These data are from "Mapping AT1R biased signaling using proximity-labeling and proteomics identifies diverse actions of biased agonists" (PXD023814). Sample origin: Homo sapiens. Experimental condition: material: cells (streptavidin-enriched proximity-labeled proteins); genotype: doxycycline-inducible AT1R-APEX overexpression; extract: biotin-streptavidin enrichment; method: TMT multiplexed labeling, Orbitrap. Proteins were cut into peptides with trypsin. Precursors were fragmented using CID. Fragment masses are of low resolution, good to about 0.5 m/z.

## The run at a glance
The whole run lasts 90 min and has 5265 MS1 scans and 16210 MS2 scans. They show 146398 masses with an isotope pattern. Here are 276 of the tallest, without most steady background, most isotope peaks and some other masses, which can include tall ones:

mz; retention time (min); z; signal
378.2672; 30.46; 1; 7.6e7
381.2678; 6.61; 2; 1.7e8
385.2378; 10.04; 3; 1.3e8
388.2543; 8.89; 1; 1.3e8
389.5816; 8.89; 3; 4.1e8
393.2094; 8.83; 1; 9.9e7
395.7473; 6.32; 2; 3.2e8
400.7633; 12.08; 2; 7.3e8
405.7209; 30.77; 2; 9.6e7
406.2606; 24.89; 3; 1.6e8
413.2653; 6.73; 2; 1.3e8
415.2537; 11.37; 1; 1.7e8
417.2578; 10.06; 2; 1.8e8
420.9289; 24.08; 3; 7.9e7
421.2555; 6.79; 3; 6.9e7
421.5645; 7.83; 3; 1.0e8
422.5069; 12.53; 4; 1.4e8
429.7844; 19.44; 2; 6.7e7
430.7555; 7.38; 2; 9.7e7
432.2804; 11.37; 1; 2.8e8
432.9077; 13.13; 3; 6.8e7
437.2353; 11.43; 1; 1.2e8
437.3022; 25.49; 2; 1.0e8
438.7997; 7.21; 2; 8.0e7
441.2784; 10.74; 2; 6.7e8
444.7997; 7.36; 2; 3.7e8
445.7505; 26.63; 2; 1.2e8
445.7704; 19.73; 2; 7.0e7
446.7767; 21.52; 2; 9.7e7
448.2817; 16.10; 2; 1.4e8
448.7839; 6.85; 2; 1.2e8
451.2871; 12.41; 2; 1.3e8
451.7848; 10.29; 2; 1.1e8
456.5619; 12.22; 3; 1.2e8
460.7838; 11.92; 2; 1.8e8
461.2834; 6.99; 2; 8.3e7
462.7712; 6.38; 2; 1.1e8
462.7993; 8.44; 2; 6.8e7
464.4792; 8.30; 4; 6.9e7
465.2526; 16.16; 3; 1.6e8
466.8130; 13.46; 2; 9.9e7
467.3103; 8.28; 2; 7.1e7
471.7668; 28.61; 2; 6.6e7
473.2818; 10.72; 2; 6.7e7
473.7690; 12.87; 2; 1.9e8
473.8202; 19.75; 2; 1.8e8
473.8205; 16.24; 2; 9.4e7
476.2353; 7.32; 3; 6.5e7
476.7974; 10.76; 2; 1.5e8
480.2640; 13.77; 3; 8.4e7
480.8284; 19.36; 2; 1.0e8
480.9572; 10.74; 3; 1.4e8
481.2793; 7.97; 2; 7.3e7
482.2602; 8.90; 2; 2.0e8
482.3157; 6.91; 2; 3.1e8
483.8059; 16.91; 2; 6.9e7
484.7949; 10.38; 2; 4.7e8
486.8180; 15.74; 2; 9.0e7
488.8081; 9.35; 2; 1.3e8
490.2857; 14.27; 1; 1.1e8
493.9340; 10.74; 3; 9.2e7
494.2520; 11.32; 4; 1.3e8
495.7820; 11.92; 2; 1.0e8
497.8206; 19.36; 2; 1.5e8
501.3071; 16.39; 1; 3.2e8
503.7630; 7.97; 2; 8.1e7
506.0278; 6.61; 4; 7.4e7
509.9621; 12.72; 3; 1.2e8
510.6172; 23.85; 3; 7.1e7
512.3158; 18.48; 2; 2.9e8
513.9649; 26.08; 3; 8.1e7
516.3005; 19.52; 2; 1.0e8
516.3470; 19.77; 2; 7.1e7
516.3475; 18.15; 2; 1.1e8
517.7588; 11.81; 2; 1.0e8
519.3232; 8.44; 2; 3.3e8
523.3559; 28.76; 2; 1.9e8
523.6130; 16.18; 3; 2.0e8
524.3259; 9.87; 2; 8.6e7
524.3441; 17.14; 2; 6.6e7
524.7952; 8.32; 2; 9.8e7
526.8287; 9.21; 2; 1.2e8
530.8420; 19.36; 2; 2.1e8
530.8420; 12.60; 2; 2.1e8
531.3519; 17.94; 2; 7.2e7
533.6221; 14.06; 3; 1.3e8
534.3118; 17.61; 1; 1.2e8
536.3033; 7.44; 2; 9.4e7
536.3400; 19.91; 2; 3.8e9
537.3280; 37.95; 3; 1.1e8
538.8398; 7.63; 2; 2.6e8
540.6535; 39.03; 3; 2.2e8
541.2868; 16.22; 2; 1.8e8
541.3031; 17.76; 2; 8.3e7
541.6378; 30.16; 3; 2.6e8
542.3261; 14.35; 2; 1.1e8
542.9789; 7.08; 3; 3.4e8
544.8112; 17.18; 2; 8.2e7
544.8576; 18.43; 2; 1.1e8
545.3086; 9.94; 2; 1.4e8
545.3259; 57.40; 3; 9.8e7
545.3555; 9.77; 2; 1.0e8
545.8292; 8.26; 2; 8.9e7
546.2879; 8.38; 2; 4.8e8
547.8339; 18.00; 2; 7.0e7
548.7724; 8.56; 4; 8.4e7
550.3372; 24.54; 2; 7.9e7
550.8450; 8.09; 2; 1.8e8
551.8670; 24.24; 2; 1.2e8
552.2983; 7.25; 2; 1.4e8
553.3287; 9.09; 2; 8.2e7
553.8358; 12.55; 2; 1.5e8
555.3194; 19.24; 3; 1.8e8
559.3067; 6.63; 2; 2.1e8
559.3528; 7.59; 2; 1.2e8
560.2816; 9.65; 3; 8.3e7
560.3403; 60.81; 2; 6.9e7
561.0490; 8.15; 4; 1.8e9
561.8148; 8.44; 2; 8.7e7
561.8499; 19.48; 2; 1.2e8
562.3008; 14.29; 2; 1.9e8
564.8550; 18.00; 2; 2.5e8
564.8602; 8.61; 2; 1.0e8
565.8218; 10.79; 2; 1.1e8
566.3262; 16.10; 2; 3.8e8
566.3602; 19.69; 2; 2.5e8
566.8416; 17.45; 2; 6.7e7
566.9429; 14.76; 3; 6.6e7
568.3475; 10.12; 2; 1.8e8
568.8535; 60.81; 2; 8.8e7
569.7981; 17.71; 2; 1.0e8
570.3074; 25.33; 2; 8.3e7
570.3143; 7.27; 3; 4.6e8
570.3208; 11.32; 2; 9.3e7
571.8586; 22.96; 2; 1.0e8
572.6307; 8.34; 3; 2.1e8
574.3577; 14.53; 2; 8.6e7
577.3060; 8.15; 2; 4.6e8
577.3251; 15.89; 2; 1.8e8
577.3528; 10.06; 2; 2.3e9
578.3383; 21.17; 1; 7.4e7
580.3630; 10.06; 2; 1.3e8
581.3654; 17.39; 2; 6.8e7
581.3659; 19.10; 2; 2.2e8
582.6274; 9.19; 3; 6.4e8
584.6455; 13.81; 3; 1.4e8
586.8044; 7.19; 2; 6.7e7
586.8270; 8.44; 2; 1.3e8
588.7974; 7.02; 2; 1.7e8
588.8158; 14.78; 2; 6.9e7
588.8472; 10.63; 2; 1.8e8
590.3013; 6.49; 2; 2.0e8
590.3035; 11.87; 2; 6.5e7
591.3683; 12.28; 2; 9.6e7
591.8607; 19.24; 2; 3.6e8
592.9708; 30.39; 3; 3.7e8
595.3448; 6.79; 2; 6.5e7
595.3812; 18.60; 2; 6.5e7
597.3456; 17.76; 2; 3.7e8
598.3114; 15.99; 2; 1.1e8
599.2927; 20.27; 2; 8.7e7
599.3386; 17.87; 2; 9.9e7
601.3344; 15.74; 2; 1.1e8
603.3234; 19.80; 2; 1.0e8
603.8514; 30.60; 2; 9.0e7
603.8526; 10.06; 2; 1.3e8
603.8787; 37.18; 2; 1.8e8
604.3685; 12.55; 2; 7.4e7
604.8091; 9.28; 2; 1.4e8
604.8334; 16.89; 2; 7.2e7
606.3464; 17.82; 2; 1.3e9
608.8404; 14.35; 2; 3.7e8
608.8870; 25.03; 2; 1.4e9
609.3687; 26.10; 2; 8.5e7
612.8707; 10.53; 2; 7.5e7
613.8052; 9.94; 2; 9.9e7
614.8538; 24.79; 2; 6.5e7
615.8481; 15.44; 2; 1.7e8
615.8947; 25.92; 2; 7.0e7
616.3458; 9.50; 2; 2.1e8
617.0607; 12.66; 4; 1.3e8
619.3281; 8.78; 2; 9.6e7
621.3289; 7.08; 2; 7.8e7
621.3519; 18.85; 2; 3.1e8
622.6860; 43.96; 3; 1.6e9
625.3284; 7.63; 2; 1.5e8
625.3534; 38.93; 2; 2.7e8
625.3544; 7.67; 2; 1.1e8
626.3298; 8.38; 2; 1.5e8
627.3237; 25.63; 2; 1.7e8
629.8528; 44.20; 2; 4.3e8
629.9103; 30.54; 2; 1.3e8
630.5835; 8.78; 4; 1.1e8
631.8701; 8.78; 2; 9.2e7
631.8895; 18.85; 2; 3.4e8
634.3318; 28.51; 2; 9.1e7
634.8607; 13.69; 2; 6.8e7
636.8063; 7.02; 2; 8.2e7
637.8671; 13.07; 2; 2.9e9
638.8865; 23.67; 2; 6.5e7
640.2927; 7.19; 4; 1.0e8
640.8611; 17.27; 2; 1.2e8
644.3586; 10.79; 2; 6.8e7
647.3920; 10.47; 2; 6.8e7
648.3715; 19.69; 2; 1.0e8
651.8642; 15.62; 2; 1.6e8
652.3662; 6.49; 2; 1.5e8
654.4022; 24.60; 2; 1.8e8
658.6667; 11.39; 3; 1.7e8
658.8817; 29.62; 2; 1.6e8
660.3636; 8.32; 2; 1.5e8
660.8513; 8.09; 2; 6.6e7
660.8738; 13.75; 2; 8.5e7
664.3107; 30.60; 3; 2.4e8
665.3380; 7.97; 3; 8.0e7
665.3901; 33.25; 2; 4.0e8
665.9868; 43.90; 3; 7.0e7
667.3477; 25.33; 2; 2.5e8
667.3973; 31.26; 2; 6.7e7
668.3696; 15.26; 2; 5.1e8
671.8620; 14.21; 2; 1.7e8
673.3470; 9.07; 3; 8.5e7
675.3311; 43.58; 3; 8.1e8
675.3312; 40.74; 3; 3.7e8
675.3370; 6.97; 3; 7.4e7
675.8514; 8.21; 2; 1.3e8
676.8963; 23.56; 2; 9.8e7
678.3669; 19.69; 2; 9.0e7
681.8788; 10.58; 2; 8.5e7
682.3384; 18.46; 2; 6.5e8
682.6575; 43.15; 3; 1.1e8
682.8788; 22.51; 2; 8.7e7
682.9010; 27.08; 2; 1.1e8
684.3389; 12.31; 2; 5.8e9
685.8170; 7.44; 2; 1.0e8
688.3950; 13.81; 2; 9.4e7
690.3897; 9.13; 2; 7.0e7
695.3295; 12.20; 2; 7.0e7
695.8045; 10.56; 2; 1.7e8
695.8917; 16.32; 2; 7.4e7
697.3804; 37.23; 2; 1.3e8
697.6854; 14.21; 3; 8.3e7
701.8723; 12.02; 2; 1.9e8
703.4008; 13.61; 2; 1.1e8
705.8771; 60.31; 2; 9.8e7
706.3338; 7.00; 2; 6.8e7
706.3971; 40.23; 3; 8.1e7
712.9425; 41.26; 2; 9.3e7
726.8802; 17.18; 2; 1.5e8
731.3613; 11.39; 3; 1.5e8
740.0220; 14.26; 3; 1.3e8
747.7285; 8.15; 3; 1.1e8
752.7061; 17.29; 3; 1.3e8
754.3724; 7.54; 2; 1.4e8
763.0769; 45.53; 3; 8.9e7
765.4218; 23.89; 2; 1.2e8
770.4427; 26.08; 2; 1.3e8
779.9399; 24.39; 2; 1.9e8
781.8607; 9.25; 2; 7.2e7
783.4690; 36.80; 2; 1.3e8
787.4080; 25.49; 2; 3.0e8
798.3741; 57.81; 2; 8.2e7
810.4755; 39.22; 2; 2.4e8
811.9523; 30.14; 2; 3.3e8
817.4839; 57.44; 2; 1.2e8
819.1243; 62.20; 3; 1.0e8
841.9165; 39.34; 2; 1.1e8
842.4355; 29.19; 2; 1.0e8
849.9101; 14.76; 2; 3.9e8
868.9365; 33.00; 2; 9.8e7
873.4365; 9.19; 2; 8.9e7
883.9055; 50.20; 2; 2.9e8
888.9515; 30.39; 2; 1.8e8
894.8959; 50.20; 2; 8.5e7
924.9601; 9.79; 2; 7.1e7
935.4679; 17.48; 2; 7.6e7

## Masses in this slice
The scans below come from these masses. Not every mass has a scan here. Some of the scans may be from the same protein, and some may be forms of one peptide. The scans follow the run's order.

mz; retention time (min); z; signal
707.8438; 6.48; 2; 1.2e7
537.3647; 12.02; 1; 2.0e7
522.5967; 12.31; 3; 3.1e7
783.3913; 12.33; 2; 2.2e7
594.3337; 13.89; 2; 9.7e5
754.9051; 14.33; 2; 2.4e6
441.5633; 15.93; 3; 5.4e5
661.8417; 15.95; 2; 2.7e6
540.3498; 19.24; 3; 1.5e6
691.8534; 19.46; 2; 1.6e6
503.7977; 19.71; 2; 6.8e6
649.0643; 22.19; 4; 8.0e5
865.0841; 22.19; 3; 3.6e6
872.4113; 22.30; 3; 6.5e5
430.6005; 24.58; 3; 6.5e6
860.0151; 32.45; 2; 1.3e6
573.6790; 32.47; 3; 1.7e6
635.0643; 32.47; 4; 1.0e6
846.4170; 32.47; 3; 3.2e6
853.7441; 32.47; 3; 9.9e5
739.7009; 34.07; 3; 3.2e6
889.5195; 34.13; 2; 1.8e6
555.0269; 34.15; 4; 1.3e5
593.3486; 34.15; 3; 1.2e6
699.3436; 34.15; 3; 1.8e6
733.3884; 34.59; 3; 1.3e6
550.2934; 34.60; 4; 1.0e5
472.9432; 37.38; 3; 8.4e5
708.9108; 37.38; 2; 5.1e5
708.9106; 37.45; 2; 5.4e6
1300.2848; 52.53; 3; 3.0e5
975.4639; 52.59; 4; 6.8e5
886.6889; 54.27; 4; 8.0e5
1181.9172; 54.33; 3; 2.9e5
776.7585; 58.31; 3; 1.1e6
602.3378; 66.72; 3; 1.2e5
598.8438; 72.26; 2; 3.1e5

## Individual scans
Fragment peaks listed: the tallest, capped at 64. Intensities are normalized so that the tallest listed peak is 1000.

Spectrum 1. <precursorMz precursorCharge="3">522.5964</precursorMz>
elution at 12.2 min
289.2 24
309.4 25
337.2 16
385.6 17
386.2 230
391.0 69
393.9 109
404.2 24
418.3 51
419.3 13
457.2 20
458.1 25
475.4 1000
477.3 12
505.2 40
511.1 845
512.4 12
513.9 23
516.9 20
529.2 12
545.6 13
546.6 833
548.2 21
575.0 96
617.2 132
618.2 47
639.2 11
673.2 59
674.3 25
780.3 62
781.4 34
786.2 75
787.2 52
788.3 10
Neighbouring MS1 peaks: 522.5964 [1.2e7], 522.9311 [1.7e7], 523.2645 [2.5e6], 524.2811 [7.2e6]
Best match: (tmt)-DAQELYAAGENR
Match probability: 0.99
Not ruled out: none in contention
Protein: Annexin A11 (ANXA11, P50995)
What each peak is: b6^2 or y4 at 475.4; b7^2 at 511.1; b8^2 at 546.6; y6 at 617.2; b5^2 at 393.9; b9^2 at 575.0; b5 at 786.2; y7 at 780.3; b4 at 673.2; y3 at 418.3; y6 M+1 at 618.2; y7 M+1 at 781.4; b4 M+1 at 674.3; y4-NH3 at 458.1; y6^2 at 309.4; y2 at 289.2; y3 M+1 at 419.3

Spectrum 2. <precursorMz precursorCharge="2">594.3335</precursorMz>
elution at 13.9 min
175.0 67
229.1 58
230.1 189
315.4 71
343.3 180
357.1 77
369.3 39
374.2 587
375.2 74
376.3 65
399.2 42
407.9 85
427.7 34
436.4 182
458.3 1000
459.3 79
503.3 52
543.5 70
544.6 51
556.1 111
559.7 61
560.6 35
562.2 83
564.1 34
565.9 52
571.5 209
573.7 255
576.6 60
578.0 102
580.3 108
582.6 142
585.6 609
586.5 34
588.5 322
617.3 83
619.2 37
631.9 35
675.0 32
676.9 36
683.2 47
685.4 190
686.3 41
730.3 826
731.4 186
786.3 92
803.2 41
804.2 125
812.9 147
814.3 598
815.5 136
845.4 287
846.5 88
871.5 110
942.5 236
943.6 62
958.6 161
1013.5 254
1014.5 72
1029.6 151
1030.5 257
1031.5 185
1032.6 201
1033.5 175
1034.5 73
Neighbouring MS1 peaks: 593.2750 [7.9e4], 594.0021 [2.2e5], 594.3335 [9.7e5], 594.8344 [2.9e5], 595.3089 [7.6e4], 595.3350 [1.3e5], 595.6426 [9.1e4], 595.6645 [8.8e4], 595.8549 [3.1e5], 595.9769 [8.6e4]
Best match: (tmt)-LDINEGAAR
Match probability: 0.99
Not ruled out: none in contention
Protein: EF-hand domain-containing protein D1 (EFHD1, Q9BUP0)
What each peak is: b2 at 458.3; y7 at 730.3; parent-H2O^2 at 585.6; b5 at 814.3; y4 at 374.2; y8 at 845.4; b8 at 1013.5; b7 at 942.5; b3 at 571.5; b4 at 685.4; y7 M+1 at 731.4; b1 at 343.3; b5 M+1 at 815.5; b6 at 871.5; y8 M+1 at 846.5; y6 at 617.3; b2 M+1 at 459.3; y4 M+1 at 375.2; b8 M+1 at 1014.5; a1 at 315.4; y1 at 175.0; b7 M+1 at 943.6; y2-NH3 at 229.1; y5 at 503.3; b4 M+1 at 686.3

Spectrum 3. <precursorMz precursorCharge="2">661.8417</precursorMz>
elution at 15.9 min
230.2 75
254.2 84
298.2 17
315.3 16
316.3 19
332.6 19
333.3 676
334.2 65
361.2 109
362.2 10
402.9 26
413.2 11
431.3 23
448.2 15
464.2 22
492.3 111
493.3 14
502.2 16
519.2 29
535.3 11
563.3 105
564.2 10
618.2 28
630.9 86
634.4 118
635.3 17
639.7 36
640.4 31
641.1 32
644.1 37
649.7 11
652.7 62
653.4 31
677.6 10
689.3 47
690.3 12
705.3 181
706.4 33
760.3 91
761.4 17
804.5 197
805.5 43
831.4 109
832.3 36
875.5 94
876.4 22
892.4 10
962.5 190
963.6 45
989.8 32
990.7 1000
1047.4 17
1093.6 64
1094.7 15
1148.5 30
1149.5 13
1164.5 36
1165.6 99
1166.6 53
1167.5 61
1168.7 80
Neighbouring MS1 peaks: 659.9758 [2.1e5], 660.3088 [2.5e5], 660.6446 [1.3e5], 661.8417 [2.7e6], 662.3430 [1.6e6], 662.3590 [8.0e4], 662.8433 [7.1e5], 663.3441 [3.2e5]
Best match: (tmt)-MMAAAVADGTR
Match probability: 0.99
Not ruled out: none in contention
Protein: A-kinase anchor protein 12 (AKAP12, Q02952)
What each peak is: b8 at 990.7; y3 or a1 at 333.3; b6 at 804.5; y10 at 962.5; b5 at 705.3; b4 at 634.4; b2 at 492.3; y9 at 831.4; b1 at 361.2; b3 at 563.3; b7 at 875.5; y8 at 760.3; y7 at 689.3; y10 M+1 at 963.6; b6 M+1 at 805.5; y9 M+1 at 832.3; b5 M+1 at 706.4; b10 at 1148.5; y5 at 519.2; y6 at 618.2; y4-NH3 at 431.3; a2 at 464.2; b7 M+1 at 876.4; y8 M+1 at 761.4; b4 M+1 at 635.3; b2 M+1 at 493.3; b10 M+1 at 1149.5; y7 M+1 at 690.3; b1 M+1 at 362.2; b3 M+1 at 564.2

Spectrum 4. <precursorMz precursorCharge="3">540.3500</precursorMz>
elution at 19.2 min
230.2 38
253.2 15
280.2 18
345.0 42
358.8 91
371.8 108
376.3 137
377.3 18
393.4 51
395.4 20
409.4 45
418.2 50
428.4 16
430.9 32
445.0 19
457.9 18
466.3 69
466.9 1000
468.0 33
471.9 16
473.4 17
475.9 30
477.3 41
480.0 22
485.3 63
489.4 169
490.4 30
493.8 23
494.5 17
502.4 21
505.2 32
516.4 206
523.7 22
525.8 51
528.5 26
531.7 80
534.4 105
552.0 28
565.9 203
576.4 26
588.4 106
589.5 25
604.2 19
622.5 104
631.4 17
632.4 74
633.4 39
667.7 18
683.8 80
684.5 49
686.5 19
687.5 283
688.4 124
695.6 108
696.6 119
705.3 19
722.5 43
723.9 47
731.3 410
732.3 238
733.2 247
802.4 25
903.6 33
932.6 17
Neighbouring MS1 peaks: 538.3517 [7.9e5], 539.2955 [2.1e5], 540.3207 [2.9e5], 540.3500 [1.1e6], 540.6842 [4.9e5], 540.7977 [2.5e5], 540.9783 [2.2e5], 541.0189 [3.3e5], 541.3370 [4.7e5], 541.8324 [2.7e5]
Best match: (tmt)-K(tmt)ETDVVLK(tmt)
Match probability: 0.99
Not ruled out: none in contention
Protein: A-kinase anchor protein 12 (AKAP12, Q02952)
What each peak is: b4^2 at 466.9; y4 at 687.5; b5^2 at 516.4; b6^2 at 565.9; y2 at 489.4; y1 at 376.3; y3 at 588.4; parent-H2O^3 at 534.4; b7^2 at 622.5; b2^2 at 358.8; y6 at 903.6; y2 M+1 at 490.4; y5 at 802.4; y3 M+1 at 589.5; y1 M+1 at 377.3

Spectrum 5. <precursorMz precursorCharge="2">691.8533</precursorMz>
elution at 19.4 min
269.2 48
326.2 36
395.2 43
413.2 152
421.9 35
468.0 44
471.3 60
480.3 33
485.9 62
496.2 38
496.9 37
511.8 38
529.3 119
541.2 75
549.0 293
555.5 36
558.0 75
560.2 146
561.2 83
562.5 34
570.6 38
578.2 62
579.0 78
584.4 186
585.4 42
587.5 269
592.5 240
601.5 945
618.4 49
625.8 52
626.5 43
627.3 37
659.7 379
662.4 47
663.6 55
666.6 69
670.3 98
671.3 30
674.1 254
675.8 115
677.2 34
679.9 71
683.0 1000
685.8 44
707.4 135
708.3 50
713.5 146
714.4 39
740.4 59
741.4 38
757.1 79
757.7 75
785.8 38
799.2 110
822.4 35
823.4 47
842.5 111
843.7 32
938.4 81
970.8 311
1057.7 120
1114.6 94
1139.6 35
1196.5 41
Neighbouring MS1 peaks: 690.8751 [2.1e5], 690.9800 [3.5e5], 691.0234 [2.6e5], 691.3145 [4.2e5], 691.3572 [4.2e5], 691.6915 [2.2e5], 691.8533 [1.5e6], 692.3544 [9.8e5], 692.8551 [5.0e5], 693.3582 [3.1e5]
Best match: (tmt)-QIIEEQSGSY
Match probability: 0.99
Not ruled out: none in contention
Protein: Disks large homolog 1 (DLG1, Q12959)
What each peak is: parent-H2O^2 at 683.0; b6 at 970.8; b3 at 584.4; y4 at 413.2; b4 at 713.5; b7 at 1057.7; b5 at 842.5; y7 at 799.2; y6 at 670.3; b8 at 1114.6; y5 at 541.2; b2 at 471.3; y2 at 269.2; y4-H2O at 395.2; b3 M+1 at 585.4; b4 M+1 at 714.4; y3 at 326.2; b5 M+1 at 843.7; y6 M+1 at 671.3

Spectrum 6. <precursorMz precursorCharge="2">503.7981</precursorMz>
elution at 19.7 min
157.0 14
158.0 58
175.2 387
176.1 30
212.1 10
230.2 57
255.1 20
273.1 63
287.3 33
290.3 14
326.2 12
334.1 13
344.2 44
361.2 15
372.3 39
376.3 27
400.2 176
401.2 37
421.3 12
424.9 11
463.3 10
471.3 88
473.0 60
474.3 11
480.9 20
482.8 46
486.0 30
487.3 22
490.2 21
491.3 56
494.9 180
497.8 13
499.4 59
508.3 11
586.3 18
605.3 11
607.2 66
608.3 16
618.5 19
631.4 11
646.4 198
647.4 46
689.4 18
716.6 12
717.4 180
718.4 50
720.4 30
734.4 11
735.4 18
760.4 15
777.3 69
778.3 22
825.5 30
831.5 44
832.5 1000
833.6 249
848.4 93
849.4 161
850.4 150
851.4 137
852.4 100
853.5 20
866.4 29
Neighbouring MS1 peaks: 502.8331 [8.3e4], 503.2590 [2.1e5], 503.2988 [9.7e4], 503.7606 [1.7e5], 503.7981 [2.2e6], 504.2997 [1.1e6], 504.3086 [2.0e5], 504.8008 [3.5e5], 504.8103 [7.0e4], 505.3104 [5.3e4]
Best match: (tmt)-GLVFADR
Match probability: 0.99
Not ruled out: none in contention
Protein: Beta-galactosidase (lacZ, P00722, Escherichia coli)
What each peak is: b6 at 832.5; y1 at 175.2; b6 M+1 at 833.6; b4 at 646.4; parent-H2O^2 at 494.9; b5 at 717.4; b2 at 400.2; a3 at 471.3; y5 at 607.2; y2-NH3 at 273.1; b3 at 499.4; y1-NH3 at 158.0; y4-NH3 at 491.3; b5 M+1 at 718.4; b4 M+1 at 647.4; a2 at 372.3; b2 M+1 at 401.2; b1 at 287.3; y6 at 720.4; y4-H2O at 490.2; y5 M+1 at 608.3

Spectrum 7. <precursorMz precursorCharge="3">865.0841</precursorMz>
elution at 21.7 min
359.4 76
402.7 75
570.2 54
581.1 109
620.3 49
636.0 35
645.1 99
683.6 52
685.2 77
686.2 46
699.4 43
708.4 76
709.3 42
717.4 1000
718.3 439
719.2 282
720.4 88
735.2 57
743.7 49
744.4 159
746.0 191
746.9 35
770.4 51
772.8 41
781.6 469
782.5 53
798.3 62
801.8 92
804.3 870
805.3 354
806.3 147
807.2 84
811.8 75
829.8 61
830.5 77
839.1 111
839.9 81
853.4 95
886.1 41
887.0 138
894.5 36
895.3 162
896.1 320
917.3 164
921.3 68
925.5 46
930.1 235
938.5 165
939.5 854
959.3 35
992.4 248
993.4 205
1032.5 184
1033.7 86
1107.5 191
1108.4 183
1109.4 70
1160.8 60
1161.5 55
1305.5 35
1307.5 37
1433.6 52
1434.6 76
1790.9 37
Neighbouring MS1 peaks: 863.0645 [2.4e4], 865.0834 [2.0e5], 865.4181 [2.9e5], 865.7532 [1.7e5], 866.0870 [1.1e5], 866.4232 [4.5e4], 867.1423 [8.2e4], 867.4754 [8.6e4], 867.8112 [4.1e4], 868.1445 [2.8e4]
Best match: (tmt)-ETC(cam)VSGEDPTQGADLSPDEK(tmt)
Match probability: 0.99
Not ruled out: none in contention
Protein: A-kinase anchor protein 12 (AKAP12, Q02952)
What each peak is: y4 at 717.4; y5 at 804.3; b13^2 at 781.6; y4 M+1 at 718.3; y5 M+1 at 805.3; b7 at 992.4; b16-H2O^2 at 930.1; b8 at 1107.5; b12^2 at 746.0; y7 at 1032.5; y6 at 917.3; b15^2 at 895.3; b14^2 at 839.1; y9^2 at 581.1; y10^2 at 645.1; y13^2 at 801.8; b11-H2O^2 at 708.4; y5^2 at 402.7; b14-H2O^2 at 829.8; b11 at 1433.6; y12^2 at 743.7; y4-H2O at 699.4; y15^2 at 894.5; b10 at 1305.5

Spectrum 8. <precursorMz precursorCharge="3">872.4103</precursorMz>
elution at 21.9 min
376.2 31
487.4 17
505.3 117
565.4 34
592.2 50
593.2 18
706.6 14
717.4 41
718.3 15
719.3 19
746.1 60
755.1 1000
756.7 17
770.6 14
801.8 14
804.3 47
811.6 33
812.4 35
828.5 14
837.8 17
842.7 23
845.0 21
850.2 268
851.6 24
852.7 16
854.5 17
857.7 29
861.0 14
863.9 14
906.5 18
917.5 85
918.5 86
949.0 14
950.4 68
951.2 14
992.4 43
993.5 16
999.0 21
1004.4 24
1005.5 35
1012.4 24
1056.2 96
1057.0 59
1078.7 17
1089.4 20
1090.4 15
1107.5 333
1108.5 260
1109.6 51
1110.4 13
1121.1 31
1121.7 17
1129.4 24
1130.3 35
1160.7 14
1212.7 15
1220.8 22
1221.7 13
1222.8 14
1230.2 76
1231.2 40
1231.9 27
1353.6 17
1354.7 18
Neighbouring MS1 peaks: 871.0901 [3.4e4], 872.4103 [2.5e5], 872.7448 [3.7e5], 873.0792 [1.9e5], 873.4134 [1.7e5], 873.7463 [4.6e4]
Against scan 7, the neutral mass is about 21.98 Da heavier. Recurring here: scan 7's b7, b8, y4, y5 and y6. Moved by the same mass, divided by the ion's charge: scan 7's b14^2 to 850.2, y12^2 to 755.1, y13^2 to 812.4.
Best match: (tmt)-ETC(cam)VSGEDPTQGADLSPDEK(tmt) + a sodium ion in place of a proton (+21.982 Da) (site open)
Match probability: 0.90
Not ruled out: none in contention
Protein: A-kinase anchor protein 12 (AKAP12, Q02952)
What each peak is: y12^2 at 755.1; b8 at 1107.5; b14^2 at 850.2; y2 at 505.3; b18^2 at 1056.2; y6 at 917.5; y5 at 804.3; b7 at 992.4; y4 at 717.4; y13^2 at 812.4; y1 at 376.2; y19^2 at 1129.4; b7 M+1 at 993.5; y4 M+1 at 718.3

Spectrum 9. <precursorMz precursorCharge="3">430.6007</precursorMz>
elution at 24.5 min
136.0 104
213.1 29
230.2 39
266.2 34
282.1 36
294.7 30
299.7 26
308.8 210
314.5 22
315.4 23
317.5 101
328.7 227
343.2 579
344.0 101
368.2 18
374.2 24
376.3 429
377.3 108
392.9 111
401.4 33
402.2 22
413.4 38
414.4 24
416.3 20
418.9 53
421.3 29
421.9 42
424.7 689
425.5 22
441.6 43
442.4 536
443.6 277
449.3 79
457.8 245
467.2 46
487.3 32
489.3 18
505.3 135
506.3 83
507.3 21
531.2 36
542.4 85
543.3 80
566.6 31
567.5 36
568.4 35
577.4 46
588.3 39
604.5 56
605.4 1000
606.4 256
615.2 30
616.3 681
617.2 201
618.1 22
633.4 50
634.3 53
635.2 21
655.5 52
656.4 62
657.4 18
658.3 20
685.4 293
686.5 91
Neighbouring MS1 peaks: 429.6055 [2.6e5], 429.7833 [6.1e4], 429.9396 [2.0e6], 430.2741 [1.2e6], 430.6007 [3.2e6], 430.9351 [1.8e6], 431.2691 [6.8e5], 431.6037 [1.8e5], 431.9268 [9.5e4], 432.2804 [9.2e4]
Best match: (tmt)-YPDPVIK(tmt)
Match probability: 0.95
Not ruled out: none in contention
Protein: Small ribosomal subunit protein eS4, Y isoform 1 (RPS4Y1, P22090)
What each peak is: b3 at 605.4; parent-H2O^3 at 424.7; y4^2 at 343.2; y1 at 376.3; y4 at 685.4; b3 M+1 at 606.4; b6^2 at 457.8; y1 M+1 at 377.3; imm. Y at 136.0; y4 M+1 at 686.5; y3 at 588.3; y2 at 489.3

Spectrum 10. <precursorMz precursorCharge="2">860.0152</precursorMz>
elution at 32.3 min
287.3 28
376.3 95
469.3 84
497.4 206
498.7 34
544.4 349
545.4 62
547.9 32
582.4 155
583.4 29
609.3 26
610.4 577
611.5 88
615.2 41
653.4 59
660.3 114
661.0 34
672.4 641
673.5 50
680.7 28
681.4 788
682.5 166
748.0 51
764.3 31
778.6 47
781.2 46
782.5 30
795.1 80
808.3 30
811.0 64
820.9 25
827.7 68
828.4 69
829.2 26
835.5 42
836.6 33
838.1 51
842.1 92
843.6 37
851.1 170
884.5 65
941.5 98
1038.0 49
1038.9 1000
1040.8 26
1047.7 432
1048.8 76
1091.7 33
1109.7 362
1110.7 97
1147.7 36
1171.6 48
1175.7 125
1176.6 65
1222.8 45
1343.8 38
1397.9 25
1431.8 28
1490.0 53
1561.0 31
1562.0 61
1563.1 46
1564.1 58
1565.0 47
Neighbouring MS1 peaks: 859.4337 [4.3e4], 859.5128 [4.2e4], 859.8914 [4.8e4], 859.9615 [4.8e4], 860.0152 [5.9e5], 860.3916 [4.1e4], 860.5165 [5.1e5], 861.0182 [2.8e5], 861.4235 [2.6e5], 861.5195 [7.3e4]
Best match: (tmt)-GPLIAPGPDGAPAK(tmt)
Match probability: 0.99
Not ruled out: none in contention
Protein: Sodium- and chloride-dependent creatine transporter 1 (SLC6A8, P48029)
What each peak is: b5 at 681.4; y5 at 672.4; b4 at 610.4; b9 at 1047.7; y10 at 1109.7; y3 at 544.4; b3 at 497.4; parent-H2O^2 at 851.1; b5 M+1 at 682.5; a4 at 582.4; b11 at 1175.7; y8 at 941.5; y10 M+1 at 1110.7; y1 at 376.3; b4 M+1 at 611.5; a3 at 469.3; b9 M+1 at 1048.8; y7 at 884.5; b11 M+1 at 1176.6; y3 M+1 at 545.4; a5 at 653.4; y5 M+1 at 673.5; b6 at 778.6; y11 at 1222.8; b7 at 835.5; b13 at 1343.8; a11 at 1147.7; y10-H2O at 1091.7; b1 at 287.3

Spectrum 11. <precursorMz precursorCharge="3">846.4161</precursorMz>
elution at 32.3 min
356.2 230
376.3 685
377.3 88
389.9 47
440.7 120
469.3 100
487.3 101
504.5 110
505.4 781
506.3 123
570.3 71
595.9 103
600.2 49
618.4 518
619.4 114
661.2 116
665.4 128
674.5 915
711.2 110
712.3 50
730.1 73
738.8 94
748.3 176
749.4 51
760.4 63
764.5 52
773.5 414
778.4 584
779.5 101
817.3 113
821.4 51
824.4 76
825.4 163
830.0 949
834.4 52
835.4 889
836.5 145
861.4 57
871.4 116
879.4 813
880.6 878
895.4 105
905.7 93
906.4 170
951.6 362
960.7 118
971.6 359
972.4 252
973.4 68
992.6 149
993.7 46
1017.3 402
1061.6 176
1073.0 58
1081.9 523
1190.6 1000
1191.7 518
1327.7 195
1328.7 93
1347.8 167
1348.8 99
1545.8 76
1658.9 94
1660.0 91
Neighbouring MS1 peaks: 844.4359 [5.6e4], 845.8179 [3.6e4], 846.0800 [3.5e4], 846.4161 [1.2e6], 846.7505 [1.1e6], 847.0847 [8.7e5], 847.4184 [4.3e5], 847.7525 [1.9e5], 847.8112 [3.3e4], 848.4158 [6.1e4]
Best match: (tmt)-GESSASSPEEPEEITC(cam)LEK(tmt)
Match probability: 0.99
Not ruled out: none in contention
Protein: A-kinase anchor protein 12 (AKAP12, Q02952)
What each peak is: b10 at 1190.6; b14^2 at 830.0; y9^2 at 674.5; b7 at 835.4; b15^2 at 880.6; y5 at 879.4; y2 at 505.4; y1 at 376.3; y4 at 778.4; b18^2 at 1081.9; y3 at 618.4; b10 M+1 at 1191.7; b13^2 at 773.5; b17^2 at 1017.3; b16-H2O^2 at 951.6; b9 or y17^2 at 1061.6; b6 at 748.3; y9 at 1347.8; y6 at 992.6; b7 M+1 at 836.5; y9-H2O^2 at 665.4; y2 M+1 at 506.3; b16^2 at 960.7; b15-H2O^2 at 871.4; b5 at 661.2; y3 M+1 at 619.4; b7-H2O at 817.3; y13^2 at 895.4; b10^2 at 595.9; y4 M+1 at 779.5; y2-H2O at 487.3; y9 M+1 at 1348.8; y10^2 at 738.8; b14 at 1658.9; b14 M+1 at 1660.0; y1 M+1 at 377.3; b13 at 1545.8; y10-H2O^2 at 730.1; y4-H2O at 760.4; y5-H2O at 861.4; b13-H2O^2 at 764.5; b6 M+1 at 749.4; y4^2 at 389.9; y6 M+1 at 993.7

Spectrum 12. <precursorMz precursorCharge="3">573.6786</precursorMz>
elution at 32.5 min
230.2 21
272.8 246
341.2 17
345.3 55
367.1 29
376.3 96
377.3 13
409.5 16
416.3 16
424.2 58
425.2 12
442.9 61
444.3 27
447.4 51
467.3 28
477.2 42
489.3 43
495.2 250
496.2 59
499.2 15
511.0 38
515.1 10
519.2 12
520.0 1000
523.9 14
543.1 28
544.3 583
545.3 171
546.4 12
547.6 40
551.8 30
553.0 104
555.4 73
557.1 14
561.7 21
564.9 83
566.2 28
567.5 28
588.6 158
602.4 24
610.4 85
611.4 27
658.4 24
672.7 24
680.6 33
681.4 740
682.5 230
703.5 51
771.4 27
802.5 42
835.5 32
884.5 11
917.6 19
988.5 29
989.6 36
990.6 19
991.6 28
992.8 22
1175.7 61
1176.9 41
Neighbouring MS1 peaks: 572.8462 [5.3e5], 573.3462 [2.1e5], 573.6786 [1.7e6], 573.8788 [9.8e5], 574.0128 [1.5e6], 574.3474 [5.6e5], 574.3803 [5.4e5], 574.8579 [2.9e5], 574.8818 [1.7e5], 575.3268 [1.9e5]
The same neutral mass as scan 10, at another charge and at about the same time. The peaks in common include that scan's b4, b5, b7, b11, y1, y3 and y7.
Best match: (tmt)-GPLIAPGPDGAPAK(tmt)
Match probability: 0.99
Not ruled out: none in contention
Protein: Sodium- and chloride-dependent creatine transporter 1 (SLC6A8, P48029)
What each peak is: y9^2 at 520.0; b5 at 681.4; y3 at 544.3; y3^2 at 272.8; b5 M+1 at 682.5; y3 M+1 at 545.3; b11^2 at 588.6; b10^2 at 553.0; y1 at 376.3; b4 at 610.4; y10^2 at 555.4; b11 at 1175.7; y7^2 at 442.9; y2 at 447.4; b11 M+1 at 1176.9; b7 at 835.5; b4 M+1 at 611.4; y1 M+1 at 377.3; y7 at 884.5

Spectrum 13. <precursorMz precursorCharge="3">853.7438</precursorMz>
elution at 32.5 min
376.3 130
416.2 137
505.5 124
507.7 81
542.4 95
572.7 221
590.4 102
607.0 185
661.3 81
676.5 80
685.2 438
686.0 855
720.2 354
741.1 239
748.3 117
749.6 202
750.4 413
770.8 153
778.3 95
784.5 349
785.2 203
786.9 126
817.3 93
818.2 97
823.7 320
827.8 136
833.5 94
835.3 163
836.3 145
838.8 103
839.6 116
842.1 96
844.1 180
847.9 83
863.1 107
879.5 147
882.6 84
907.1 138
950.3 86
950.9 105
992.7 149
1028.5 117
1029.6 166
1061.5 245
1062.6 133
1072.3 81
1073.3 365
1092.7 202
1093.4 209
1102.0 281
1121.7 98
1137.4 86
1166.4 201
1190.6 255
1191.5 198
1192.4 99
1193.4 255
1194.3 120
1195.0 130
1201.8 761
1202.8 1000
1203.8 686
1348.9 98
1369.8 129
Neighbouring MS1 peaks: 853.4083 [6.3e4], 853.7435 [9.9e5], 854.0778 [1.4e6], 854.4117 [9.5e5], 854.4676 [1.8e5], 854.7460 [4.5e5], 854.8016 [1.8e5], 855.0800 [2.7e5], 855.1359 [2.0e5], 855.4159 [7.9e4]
Best match: unassigned

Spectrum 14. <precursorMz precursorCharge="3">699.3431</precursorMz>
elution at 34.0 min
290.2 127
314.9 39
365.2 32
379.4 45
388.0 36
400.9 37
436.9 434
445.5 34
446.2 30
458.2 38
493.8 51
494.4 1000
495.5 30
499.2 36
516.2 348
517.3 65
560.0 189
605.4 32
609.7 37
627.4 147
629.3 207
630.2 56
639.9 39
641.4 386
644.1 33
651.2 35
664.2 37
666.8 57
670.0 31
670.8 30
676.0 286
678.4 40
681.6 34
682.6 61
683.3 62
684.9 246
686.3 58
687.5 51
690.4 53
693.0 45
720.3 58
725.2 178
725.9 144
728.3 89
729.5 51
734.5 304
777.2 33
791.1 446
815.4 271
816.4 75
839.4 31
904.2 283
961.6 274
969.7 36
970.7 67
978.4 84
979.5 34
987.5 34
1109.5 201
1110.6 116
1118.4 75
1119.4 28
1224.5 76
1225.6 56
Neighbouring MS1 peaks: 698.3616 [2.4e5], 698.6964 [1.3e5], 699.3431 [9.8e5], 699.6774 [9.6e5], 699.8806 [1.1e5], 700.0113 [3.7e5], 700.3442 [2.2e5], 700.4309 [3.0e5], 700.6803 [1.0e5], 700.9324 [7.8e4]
Best match: (tmt)-RLEEDDMYSVLPEDR
Match probability: 0.99
Not ruled out: none in contention
Protein: ATP-binding cassette sub-family C member 4 (ABCC4, O15439)
What each peak is: b6^2 at 494.4; b11^2 at 791.1; b5^2 at 436.9; b8^2 at 641.4; y4 at 516.2; b10^2 at 734.5; b9-H2O^2 at 676.0; b13^2 at 904.2; b14^2 at 961.6; y7 at 815.4; b9^2 at 684.9; y5 at 629.3; y9 at 1109.5; b7^2 at 560.0; b10-H2O^2 at 725.2; y2 at 290.2; y9 M+1 at 1110.6; y6 at 728.3; y8 at 978.4; y10 at 1224.5; b7 at 1118.4; y7 M+1 at 816.4; y4 M+1 at 517.3; y5 M+1 at 630.2; y10 M+1 at 1225.6; b6 at 987.5; y8 M+1 at 979.5; b12^2 at 839.4; b7 M+1 at 1119.4

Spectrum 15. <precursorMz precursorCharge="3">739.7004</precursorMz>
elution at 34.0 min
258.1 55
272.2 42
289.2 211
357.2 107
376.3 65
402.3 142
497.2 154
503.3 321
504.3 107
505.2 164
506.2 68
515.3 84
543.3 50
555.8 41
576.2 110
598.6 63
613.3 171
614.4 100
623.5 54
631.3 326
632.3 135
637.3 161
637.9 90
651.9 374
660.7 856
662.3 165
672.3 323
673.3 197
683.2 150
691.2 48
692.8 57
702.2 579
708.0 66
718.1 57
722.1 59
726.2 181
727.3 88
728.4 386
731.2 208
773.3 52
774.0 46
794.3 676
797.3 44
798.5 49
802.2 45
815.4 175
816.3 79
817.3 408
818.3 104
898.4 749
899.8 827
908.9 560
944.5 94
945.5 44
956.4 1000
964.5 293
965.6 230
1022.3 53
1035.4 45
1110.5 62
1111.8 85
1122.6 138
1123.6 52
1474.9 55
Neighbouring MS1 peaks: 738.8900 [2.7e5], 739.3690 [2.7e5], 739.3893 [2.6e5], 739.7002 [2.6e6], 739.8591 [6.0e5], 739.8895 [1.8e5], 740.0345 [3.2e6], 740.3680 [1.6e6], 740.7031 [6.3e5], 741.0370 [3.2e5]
Best match: (tmt)-PSEEPEPDYEAIQTLNR
Match probability: 0.99
Not ruled out: none in contention
Protein: Phosphoprotein associated with glycosphingolipid-enriched microdomains 1 (PAG1, Q9NWQ8)
What each peak is: y11^2 at 660.7; b14-H2O^2 at 899.8; b6 at 898.4; b12^2 at 794.3; b10^2 at 702.2; b14^2 at 908.9; b11-H2O^2 at 728.4; y5 at 631.3; b4 at 672.3; y4 at 503.3; y2 at 289.2; y7 at 815.4; y5-H2O at 613.3; b9^2 at 637.3; y3 at 402.3; y5 M+1 at 632.3; y4 M+1 at 504.3; y8 at 944.5; a3 at 515.3; y7 M+1 at 816.3; b8 at 1110.5; b10-H2O^2 at 692.8; y13^2 at 773.3; b3 at 543.3; y7-NH3 at 798.5; y8 M+1 at 945.5; b8^2 at 555.8

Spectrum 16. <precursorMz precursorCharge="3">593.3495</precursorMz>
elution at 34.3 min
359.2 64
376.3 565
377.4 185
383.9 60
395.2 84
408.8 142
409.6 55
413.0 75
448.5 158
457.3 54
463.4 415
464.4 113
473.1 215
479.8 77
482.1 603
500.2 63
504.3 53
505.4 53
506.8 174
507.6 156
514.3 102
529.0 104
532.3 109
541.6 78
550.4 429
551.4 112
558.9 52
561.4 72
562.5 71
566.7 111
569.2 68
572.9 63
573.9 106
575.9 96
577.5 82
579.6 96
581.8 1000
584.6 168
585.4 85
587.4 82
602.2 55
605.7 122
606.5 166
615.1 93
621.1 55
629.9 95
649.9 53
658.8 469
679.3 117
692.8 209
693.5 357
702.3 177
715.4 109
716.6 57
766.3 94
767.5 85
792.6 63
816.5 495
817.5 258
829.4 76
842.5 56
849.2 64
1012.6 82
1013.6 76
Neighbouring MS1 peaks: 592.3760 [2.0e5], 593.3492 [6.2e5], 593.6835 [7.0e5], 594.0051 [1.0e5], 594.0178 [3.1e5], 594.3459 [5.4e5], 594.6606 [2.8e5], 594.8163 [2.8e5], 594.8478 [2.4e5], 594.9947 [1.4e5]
Best match: (tmt)-GLTTLTPVSESSK(tmt)
Match probability: 0.99
Not ruled out: none in contention
Protein: Sodium- and chloride-dependent creatine transporter 1 (SLC6A8, P48029)
What each peak is: y7^2 at 482.1; y1 at 376.3; b6 at 816.5; b11^2 at 658.8; y3 or b9^2 at 550.4; y2 at 463.4; b6 M+1 at 817.5; y1 M+1 at 377.4; b12^2 at 702.3; b8^2 at 506.8; b7-H2O^2 at 448.5; b6^2 at 408.8; y4 at 679.3; y2 M+1 at 464.4; b5 at 715.4; y8^2 or y3-H2O at 532.3; y5 at 766.3; b10^2 at 615.1; parent-H2O^3 at 587.4; b8 at 1012.6; y1-NH3 at 359.2; y5^2 at 383.9; b5 M+1 at 716.6; b4 at 602.2; b7^2 at 457.3

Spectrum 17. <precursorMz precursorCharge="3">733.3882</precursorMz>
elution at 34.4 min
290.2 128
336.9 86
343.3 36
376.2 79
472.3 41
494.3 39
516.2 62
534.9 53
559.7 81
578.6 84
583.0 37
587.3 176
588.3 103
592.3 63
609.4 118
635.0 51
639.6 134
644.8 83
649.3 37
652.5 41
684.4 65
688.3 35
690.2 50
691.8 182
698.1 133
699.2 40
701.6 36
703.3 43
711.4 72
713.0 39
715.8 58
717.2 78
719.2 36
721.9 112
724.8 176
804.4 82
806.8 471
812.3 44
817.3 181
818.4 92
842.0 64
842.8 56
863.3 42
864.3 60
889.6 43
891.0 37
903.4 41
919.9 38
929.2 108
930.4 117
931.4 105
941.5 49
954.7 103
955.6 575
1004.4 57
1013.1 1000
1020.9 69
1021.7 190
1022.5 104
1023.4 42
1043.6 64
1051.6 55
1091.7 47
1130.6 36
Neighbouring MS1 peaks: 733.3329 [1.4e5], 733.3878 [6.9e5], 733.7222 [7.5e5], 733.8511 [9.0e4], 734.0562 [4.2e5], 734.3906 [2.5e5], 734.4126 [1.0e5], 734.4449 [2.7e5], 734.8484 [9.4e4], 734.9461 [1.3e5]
Best match: (tmt)-IEDTEIISPVAERPEDR
Match probability: 0.99
Not ruled out: none in contention
Protein: Leukemia inhibitory factor receptor (LIFR, P42702)
What each peak is: y14^2 at 806.8; y12^2 at 691.8; b5 at 817.3; b3 at 587.3; y2 at 290.2; b6 at 930.4; b5 M+1 at 818.4; y5^2 at 336.9; y10^2 at 578.6; b7 at 1043.6; b13^2 at 842.0; y4 at 516.2; y9^2 at 534.9; y11^2 at 635.0; b2 at 472.3; b8 at 1130.6; b1 at 343.3; b4 at 688.3

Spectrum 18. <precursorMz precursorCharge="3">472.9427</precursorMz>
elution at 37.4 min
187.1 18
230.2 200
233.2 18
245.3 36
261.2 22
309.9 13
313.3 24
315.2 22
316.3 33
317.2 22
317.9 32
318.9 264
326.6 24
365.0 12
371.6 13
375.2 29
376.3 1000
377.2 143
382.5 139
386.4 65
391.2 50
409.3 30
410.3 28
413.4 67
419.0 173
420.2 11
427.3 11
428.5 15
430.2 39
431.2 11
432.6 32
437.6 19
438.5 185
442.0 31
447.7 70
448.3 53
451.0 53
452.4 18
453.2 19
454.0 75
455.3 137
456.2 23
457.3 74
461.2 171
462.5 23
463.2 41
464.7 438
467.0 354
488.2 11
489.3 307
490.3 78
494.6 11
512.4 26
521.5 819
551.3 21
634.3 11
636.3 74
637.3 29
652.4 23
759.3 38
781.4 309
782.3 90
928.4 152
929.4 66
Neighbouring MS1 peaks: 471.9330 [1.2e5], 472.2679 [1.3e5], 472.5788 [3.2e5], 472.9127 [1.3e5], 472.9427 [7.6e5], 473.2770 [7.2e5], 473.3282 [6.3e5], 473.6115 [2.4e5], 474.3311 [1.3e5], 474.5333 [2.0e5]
Best match: (tmt)-GTYTEFLK(tmt)
Match probability: 0.95
Not ruled out: none in contention
Protein: ATP-binding cassette sub-family C member 4 (ABCC4, O15439)
What each peak is: y1 at 376.3; b7^2 at 521.5; b6^2 at 464.7; parent-H2O^3 at 467.0; b5 at 781.4; y2 at 489.3; y3^2 at 318.9; b6 at 928.4; y1 M+1 at 377.2; b5 M+1 at 782.3; y2 M+1 at 490.3; y3 at 636.3; b6 M+1 at 929.4; b5^2 at 391.2; y3 M+1 at 637.3; b4 at 652.4; b3 at 551.3

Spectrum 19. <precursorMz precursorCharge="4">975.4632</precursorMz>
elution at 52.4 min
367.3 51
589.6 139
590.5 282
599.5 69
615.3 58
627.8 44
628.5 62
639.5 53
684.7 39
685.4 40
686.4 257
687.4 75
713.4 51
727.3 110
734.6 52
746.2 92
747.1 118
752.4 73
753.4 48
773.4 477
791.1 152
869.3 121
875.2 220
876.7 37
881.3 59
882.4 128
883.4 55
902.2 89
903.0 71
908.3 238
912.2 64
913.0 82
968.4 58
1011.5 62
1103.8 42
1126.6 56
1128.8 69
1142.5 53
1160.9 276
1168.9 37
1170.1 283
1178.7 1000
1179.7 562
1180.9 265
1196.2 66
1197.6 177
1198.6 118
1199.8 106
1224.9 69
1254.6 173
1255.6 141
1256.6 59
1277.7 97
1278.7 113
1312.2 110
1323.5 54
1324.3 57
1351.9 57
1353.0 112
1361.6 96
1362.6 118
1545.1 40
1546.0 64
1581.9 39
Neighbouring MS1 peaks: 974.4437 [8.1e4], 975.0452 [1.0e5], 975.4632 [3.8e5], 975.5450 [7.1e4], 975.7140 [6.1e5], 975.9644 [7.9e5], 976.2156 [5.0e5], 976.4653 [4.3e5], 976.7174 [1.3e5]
Best match: (tmt)-QEQAPVEDAGPTGANEDDSDVPAVVPLSEYDAVER
Match probability: 0.90
Not ruled out: none in contention
Protein: A-kinase anchor protein 12 (AKAP12, Q02952)
What each peak is: y10 at 1178.7; y10 M+1 at 1179.7; y14^2 at 773.4; b4 at 686.4; b9 at 1197.6; b10 at 1254.6; b14^2 at 791.1; b10 M+1 at 1255.6; b6 at 882.4; b9 M+1 at 1198.6; y11 at 1277.7; b25^2 at 1361.6; b4 M+1 at 687.4; y6 at 752.4; b20^2 at 1128.8; b7 at 1011.5; y7 at 881.3; b3 at 615.3; y8 at 968.4; b8 at 1126.6; b6 M+1 at 883.4; y11^2 at 639.5

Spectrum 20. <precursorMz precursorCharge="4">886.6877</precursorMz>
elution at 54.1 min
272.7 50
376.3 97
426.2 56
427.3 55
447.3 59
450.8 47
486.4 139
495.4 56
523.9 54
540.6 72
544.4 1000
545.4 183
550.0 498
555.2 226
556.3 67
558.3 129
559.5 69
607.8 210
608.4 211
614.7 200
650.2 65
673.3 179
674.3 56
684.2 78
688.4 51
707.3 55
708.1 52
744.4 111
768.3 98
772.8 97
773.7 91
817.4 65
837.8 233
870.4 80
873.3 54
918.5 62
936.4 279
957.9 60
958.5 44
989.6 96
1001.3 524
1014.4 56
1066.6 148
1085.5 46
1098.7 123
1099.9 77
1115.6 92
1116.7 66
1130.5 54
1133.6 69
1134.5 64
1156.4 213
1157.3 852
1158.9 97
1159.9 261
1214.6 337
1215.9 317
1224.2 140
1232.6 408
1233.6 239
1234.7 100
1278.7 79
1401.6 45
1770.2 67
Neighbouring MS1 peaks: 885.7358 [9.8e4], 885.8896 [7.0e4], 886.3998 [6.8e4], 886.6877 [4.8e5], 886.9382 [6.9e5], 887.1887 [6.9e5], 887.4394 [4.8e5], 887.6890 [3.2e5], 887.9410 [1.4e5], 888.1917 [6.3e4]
Best match: (tmt)-TEVEETAGSVPAEELVEMDAEPQEAEPAK(tmt)
Match probability: 0.99
Not ruled out: none in contention
Protein: A-kinase anchor protein 12 (AKAP12, Q02952)
What each peak is: y3 at 544.4; y7 at 1001.3; y8^2 at 550.0; b10 at 1232.6; b10-H2O or b21-H2O^2 at 1214.6; b16^2 at 936.4; b10 M+1 at 1233.6; y19^2 at 1156.4; y3 M+1 at 545.4; y4 at 673.3; y8 at 1098.7; y5 at 744.4; y12^2 at 772.8; y1 at 376.3; b20^2 at 1158.9; b7 at 989.6; b9-H2O at 1115.6; y8 M+1 at 1099.9; b9 at 1133.6; b9-H2O M+1 at 1116.7; b5 at 817.4; b6 at 918.5; y2 at 447.3; y4 M+1 at 674.3; y11^2 at 707.3; b4 at 688.4; y3^2 at 272.7

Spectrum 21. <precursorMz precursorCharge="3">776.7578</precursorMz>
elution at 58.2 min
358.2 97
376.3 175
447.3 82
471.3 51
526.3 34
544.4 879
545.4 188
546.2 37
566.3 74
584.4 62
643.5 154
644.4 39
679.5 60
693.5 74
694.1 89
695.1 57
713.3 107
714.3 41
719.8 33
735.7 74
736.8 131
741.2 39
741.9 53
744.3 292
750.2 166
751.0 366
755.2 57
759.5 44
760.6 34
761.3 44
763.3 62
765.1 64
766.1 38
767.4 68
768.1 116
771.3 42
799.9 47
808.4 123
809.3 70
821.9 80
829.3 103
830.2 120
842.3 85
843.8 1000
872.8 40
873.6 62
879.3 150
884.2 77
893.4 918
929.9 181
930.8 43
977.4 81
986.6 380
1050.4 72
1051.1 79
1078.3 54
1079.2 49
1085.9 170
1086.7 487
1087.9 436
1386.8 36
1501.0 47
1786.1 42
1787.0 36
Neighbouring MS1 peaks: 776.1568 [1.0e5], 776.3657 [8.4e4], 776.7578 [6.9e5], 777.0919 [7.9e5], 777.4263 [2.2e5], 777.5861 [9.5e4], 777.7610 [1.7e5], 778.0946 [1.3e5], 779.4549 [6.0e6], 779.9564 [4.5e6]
Best match: not identified

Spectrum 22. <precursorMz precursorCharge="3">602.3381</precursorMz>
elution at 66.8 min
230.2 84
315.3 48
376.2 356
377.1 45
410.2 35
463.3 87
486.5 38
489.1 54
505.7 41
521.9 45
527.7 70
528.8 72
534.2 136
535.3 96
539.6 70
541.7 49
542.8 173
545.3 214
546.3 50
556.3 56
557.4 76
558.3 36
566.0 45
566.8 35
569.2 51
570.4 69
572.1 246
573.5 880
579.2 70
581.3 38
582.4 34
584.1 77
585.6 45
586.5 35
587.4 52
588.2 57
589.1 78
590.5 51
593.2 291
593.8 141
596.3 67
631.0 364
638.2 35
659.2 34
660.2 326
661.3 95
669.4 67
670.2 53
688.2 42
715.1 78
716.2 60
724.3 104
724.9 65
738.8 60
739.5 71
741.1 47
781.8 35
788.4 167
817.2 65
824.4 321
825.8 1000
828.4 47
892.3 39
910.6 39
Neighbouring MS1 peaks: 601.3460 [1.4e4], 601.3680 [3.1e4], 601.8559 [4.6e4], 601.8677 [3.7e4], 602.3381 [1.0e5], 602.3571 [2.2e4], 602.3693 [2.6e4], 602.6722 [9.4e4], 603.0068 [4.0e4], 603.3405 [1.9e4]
Best match: no confident match

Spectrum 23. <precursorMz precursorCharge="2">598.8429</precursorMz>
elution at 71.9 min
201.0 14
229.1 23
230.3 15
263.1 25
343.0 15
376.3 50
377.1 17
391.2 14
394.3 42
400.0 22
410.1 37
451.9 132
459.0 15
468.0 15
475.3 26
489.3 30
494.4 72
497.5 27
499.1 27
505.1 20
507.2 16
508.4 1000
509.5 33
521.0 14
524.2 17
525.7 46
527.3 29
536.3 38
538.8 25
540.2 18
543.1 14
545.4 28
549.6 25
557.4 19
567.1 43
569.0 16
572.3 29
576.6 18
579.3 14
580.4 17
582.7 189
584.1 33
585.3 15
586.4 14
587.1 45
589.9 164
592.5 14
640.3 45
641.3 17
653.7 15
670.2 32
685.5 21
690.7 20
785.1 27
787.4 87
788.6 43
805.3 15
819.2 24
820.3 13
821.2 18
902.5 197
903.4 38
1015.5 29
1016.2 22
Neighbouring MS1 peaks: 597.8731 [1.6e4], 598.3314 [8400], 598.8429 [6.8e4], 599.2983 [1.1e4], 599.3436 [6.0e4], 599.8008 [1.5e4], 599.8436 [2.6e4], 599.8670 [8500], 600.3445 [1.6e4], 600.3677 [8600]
Best match: (tmt)-TPVLFDIY
Match probability: 0.99
Not ruled out: none in contention
Protein: Annexin A11 (ANXA11, P50995)
What each peak is: b6 at 902.5; parent-H2O^2 at 589.9; b5 at 787.4; b4 at 640.3; b5 M+1 at 788.6; b6 M+1 at 903.4; y5 at 670.2; b7 at 1015.5; b3 at 527.3; b4 M+1 at 641.3

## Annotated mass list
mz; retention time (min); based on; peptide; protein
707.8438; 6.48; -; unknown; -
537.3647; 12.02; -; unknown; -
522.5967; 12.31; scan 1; (tmt)-DAQELYAAGENR; ANXA11
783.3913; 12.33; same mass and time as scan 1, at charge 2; (tmt)-DAQELYAAGENR; ANXA11
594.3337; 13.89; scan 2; (tmt)-LDINEGAAR; EFHD1
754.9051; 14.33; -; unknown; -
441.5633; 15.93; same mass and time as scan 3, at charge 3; (tmt)-MMAAAVADGTR; AKAP12
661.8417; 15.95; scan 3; (tmt)-MMAAAVADGTR; AKAP12
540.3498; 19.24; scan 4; (tmt)-K(tmt)ETDVVLK(tmt); AKAP12
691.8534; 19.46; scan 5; (tmt)-QIIEEQSGSY; DLG1
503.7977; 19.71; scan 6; (tmt)-GLVFADR; lacZ
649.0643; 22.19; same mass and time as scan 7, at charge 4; (tmt)-ETC(cam)VSGEDPTQGADLSPDEK(tmt); AKAP12
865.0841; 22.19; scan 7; (tmt)-ETC(cam)VSGEDPTQGADLSPDEK(tmt); AKAP12
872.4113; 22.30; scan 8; (tmt)-ETC(cam)VSGEDPTQGADLSPDEK(tmt) and a sodium ion in place of a proton (+21.982 Da), position not fixed by the fragments; AKAP12
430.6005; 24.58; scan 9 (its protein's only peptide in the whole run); (tmt)-YPDPVIK(tmt); RPS4Y1 (rests on one peptide)
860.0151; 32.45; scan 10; (tmt)-GPLIAPGPDGAPAK(tmt); SLC6A8
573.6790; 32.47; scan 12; (tmt)-GPLIAPGPDGAPAK(tmt); SLC6A8
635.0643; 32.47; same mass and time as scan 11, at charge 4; (tmt)-GESSASSPEEPEEITC(cam)LEK(tmt); AKAP12
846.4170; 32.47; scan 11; (tmt)-GESSASSPEEPEEITC(cam)LEK(tmt); AKAP12
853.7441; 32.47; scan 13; unknown; -
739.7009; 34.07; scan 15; (tmt)-PSEEPEPDYEAIQTLNR; PAG1
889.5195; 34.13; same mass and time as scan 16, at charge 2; (tmt)-GLTTLTPVSESSK(tmt); SLC6A8
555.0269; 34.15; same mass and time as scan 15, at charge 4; (tmt)-PSEEPEPDYEAIQTLNR; PAG1
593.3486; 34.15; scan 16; (tmt)-GLTTLTPVSESSK(tmt); SLC6A8
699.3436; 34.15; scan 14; (tmt)-RLEEDDMYSVLPEDR; ABCC4
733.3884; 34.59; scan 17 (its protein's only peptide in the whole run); (tmt)-IEDTEIISPVAERPEDR; LIFR (rests on one peptide)
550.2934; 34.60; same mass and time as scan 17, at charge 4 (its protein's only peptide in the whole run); (tmt)-IEDTEIISPVAERPEDR; LIFR (rests on one peptide)
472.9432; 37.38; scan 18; (tmt)-GTYTEFLK(tmt); ABCC4
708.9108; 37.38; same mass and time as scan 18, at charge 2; (tmt)-GTYTEFLK(tmt); ABCC4
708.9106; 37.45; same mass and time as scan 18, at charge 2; (tmt)-GTYTEFLK(tmt); ABCC4
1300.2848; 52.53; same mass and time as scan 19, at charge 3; (tmt)-QEQAPVEDAGPTGANEDDSDVPAVVPLSEYDAVER; AKAP12
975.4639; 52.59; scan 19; (tmt)-QEQAPVEDAGPTGANEDDSDVPAVVPLSEYDAVER; AKAP12
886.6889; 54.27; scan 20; (tmt)-TEVEETAGSVPAEELVEMDAEPQEAEPAK(tmt); AKAP12
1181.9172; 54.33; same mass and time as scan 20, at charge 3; (tmt)-TEVEETAGSVPAEELVEMDAEPQEAEPAK(tmt); AKAP12
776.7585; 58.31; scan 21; unknown; -
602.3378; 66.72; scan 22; unknown; -
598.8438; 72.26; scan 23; (tmt)-TPVLFDIY; ANXA11

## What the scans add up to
- Scans 1 and 23: 2 peptides of Annexin A11 (ANXA11, P50995). These scans cover residues 272-279 and 360-371 of its 505 residues.
- Scans 3, 4, 7, 8, 11, 19 and 20: 6 peptides of A-kinase anchor protein 12 (AKAP12, Q02952). These scans cover residues 433-461, 468-487, 563-581, 823-857, 891-901 and 1088-1095 of its 1782 residues.
- Scans 10, 12 and 16: 2 peptides of Sodium- and chloride-dependent creatine transporter 1 (SLC6A8, P48029). These scans cover residues 20-33 and 615-627 of its 635 residues.
- Scans 14 and 18: 2 peptides of ATP-binding cassette sub-family C member 4 (ABCC4, O15439). These scans cover residues 38-52 and 615-622 of its 1325 residues.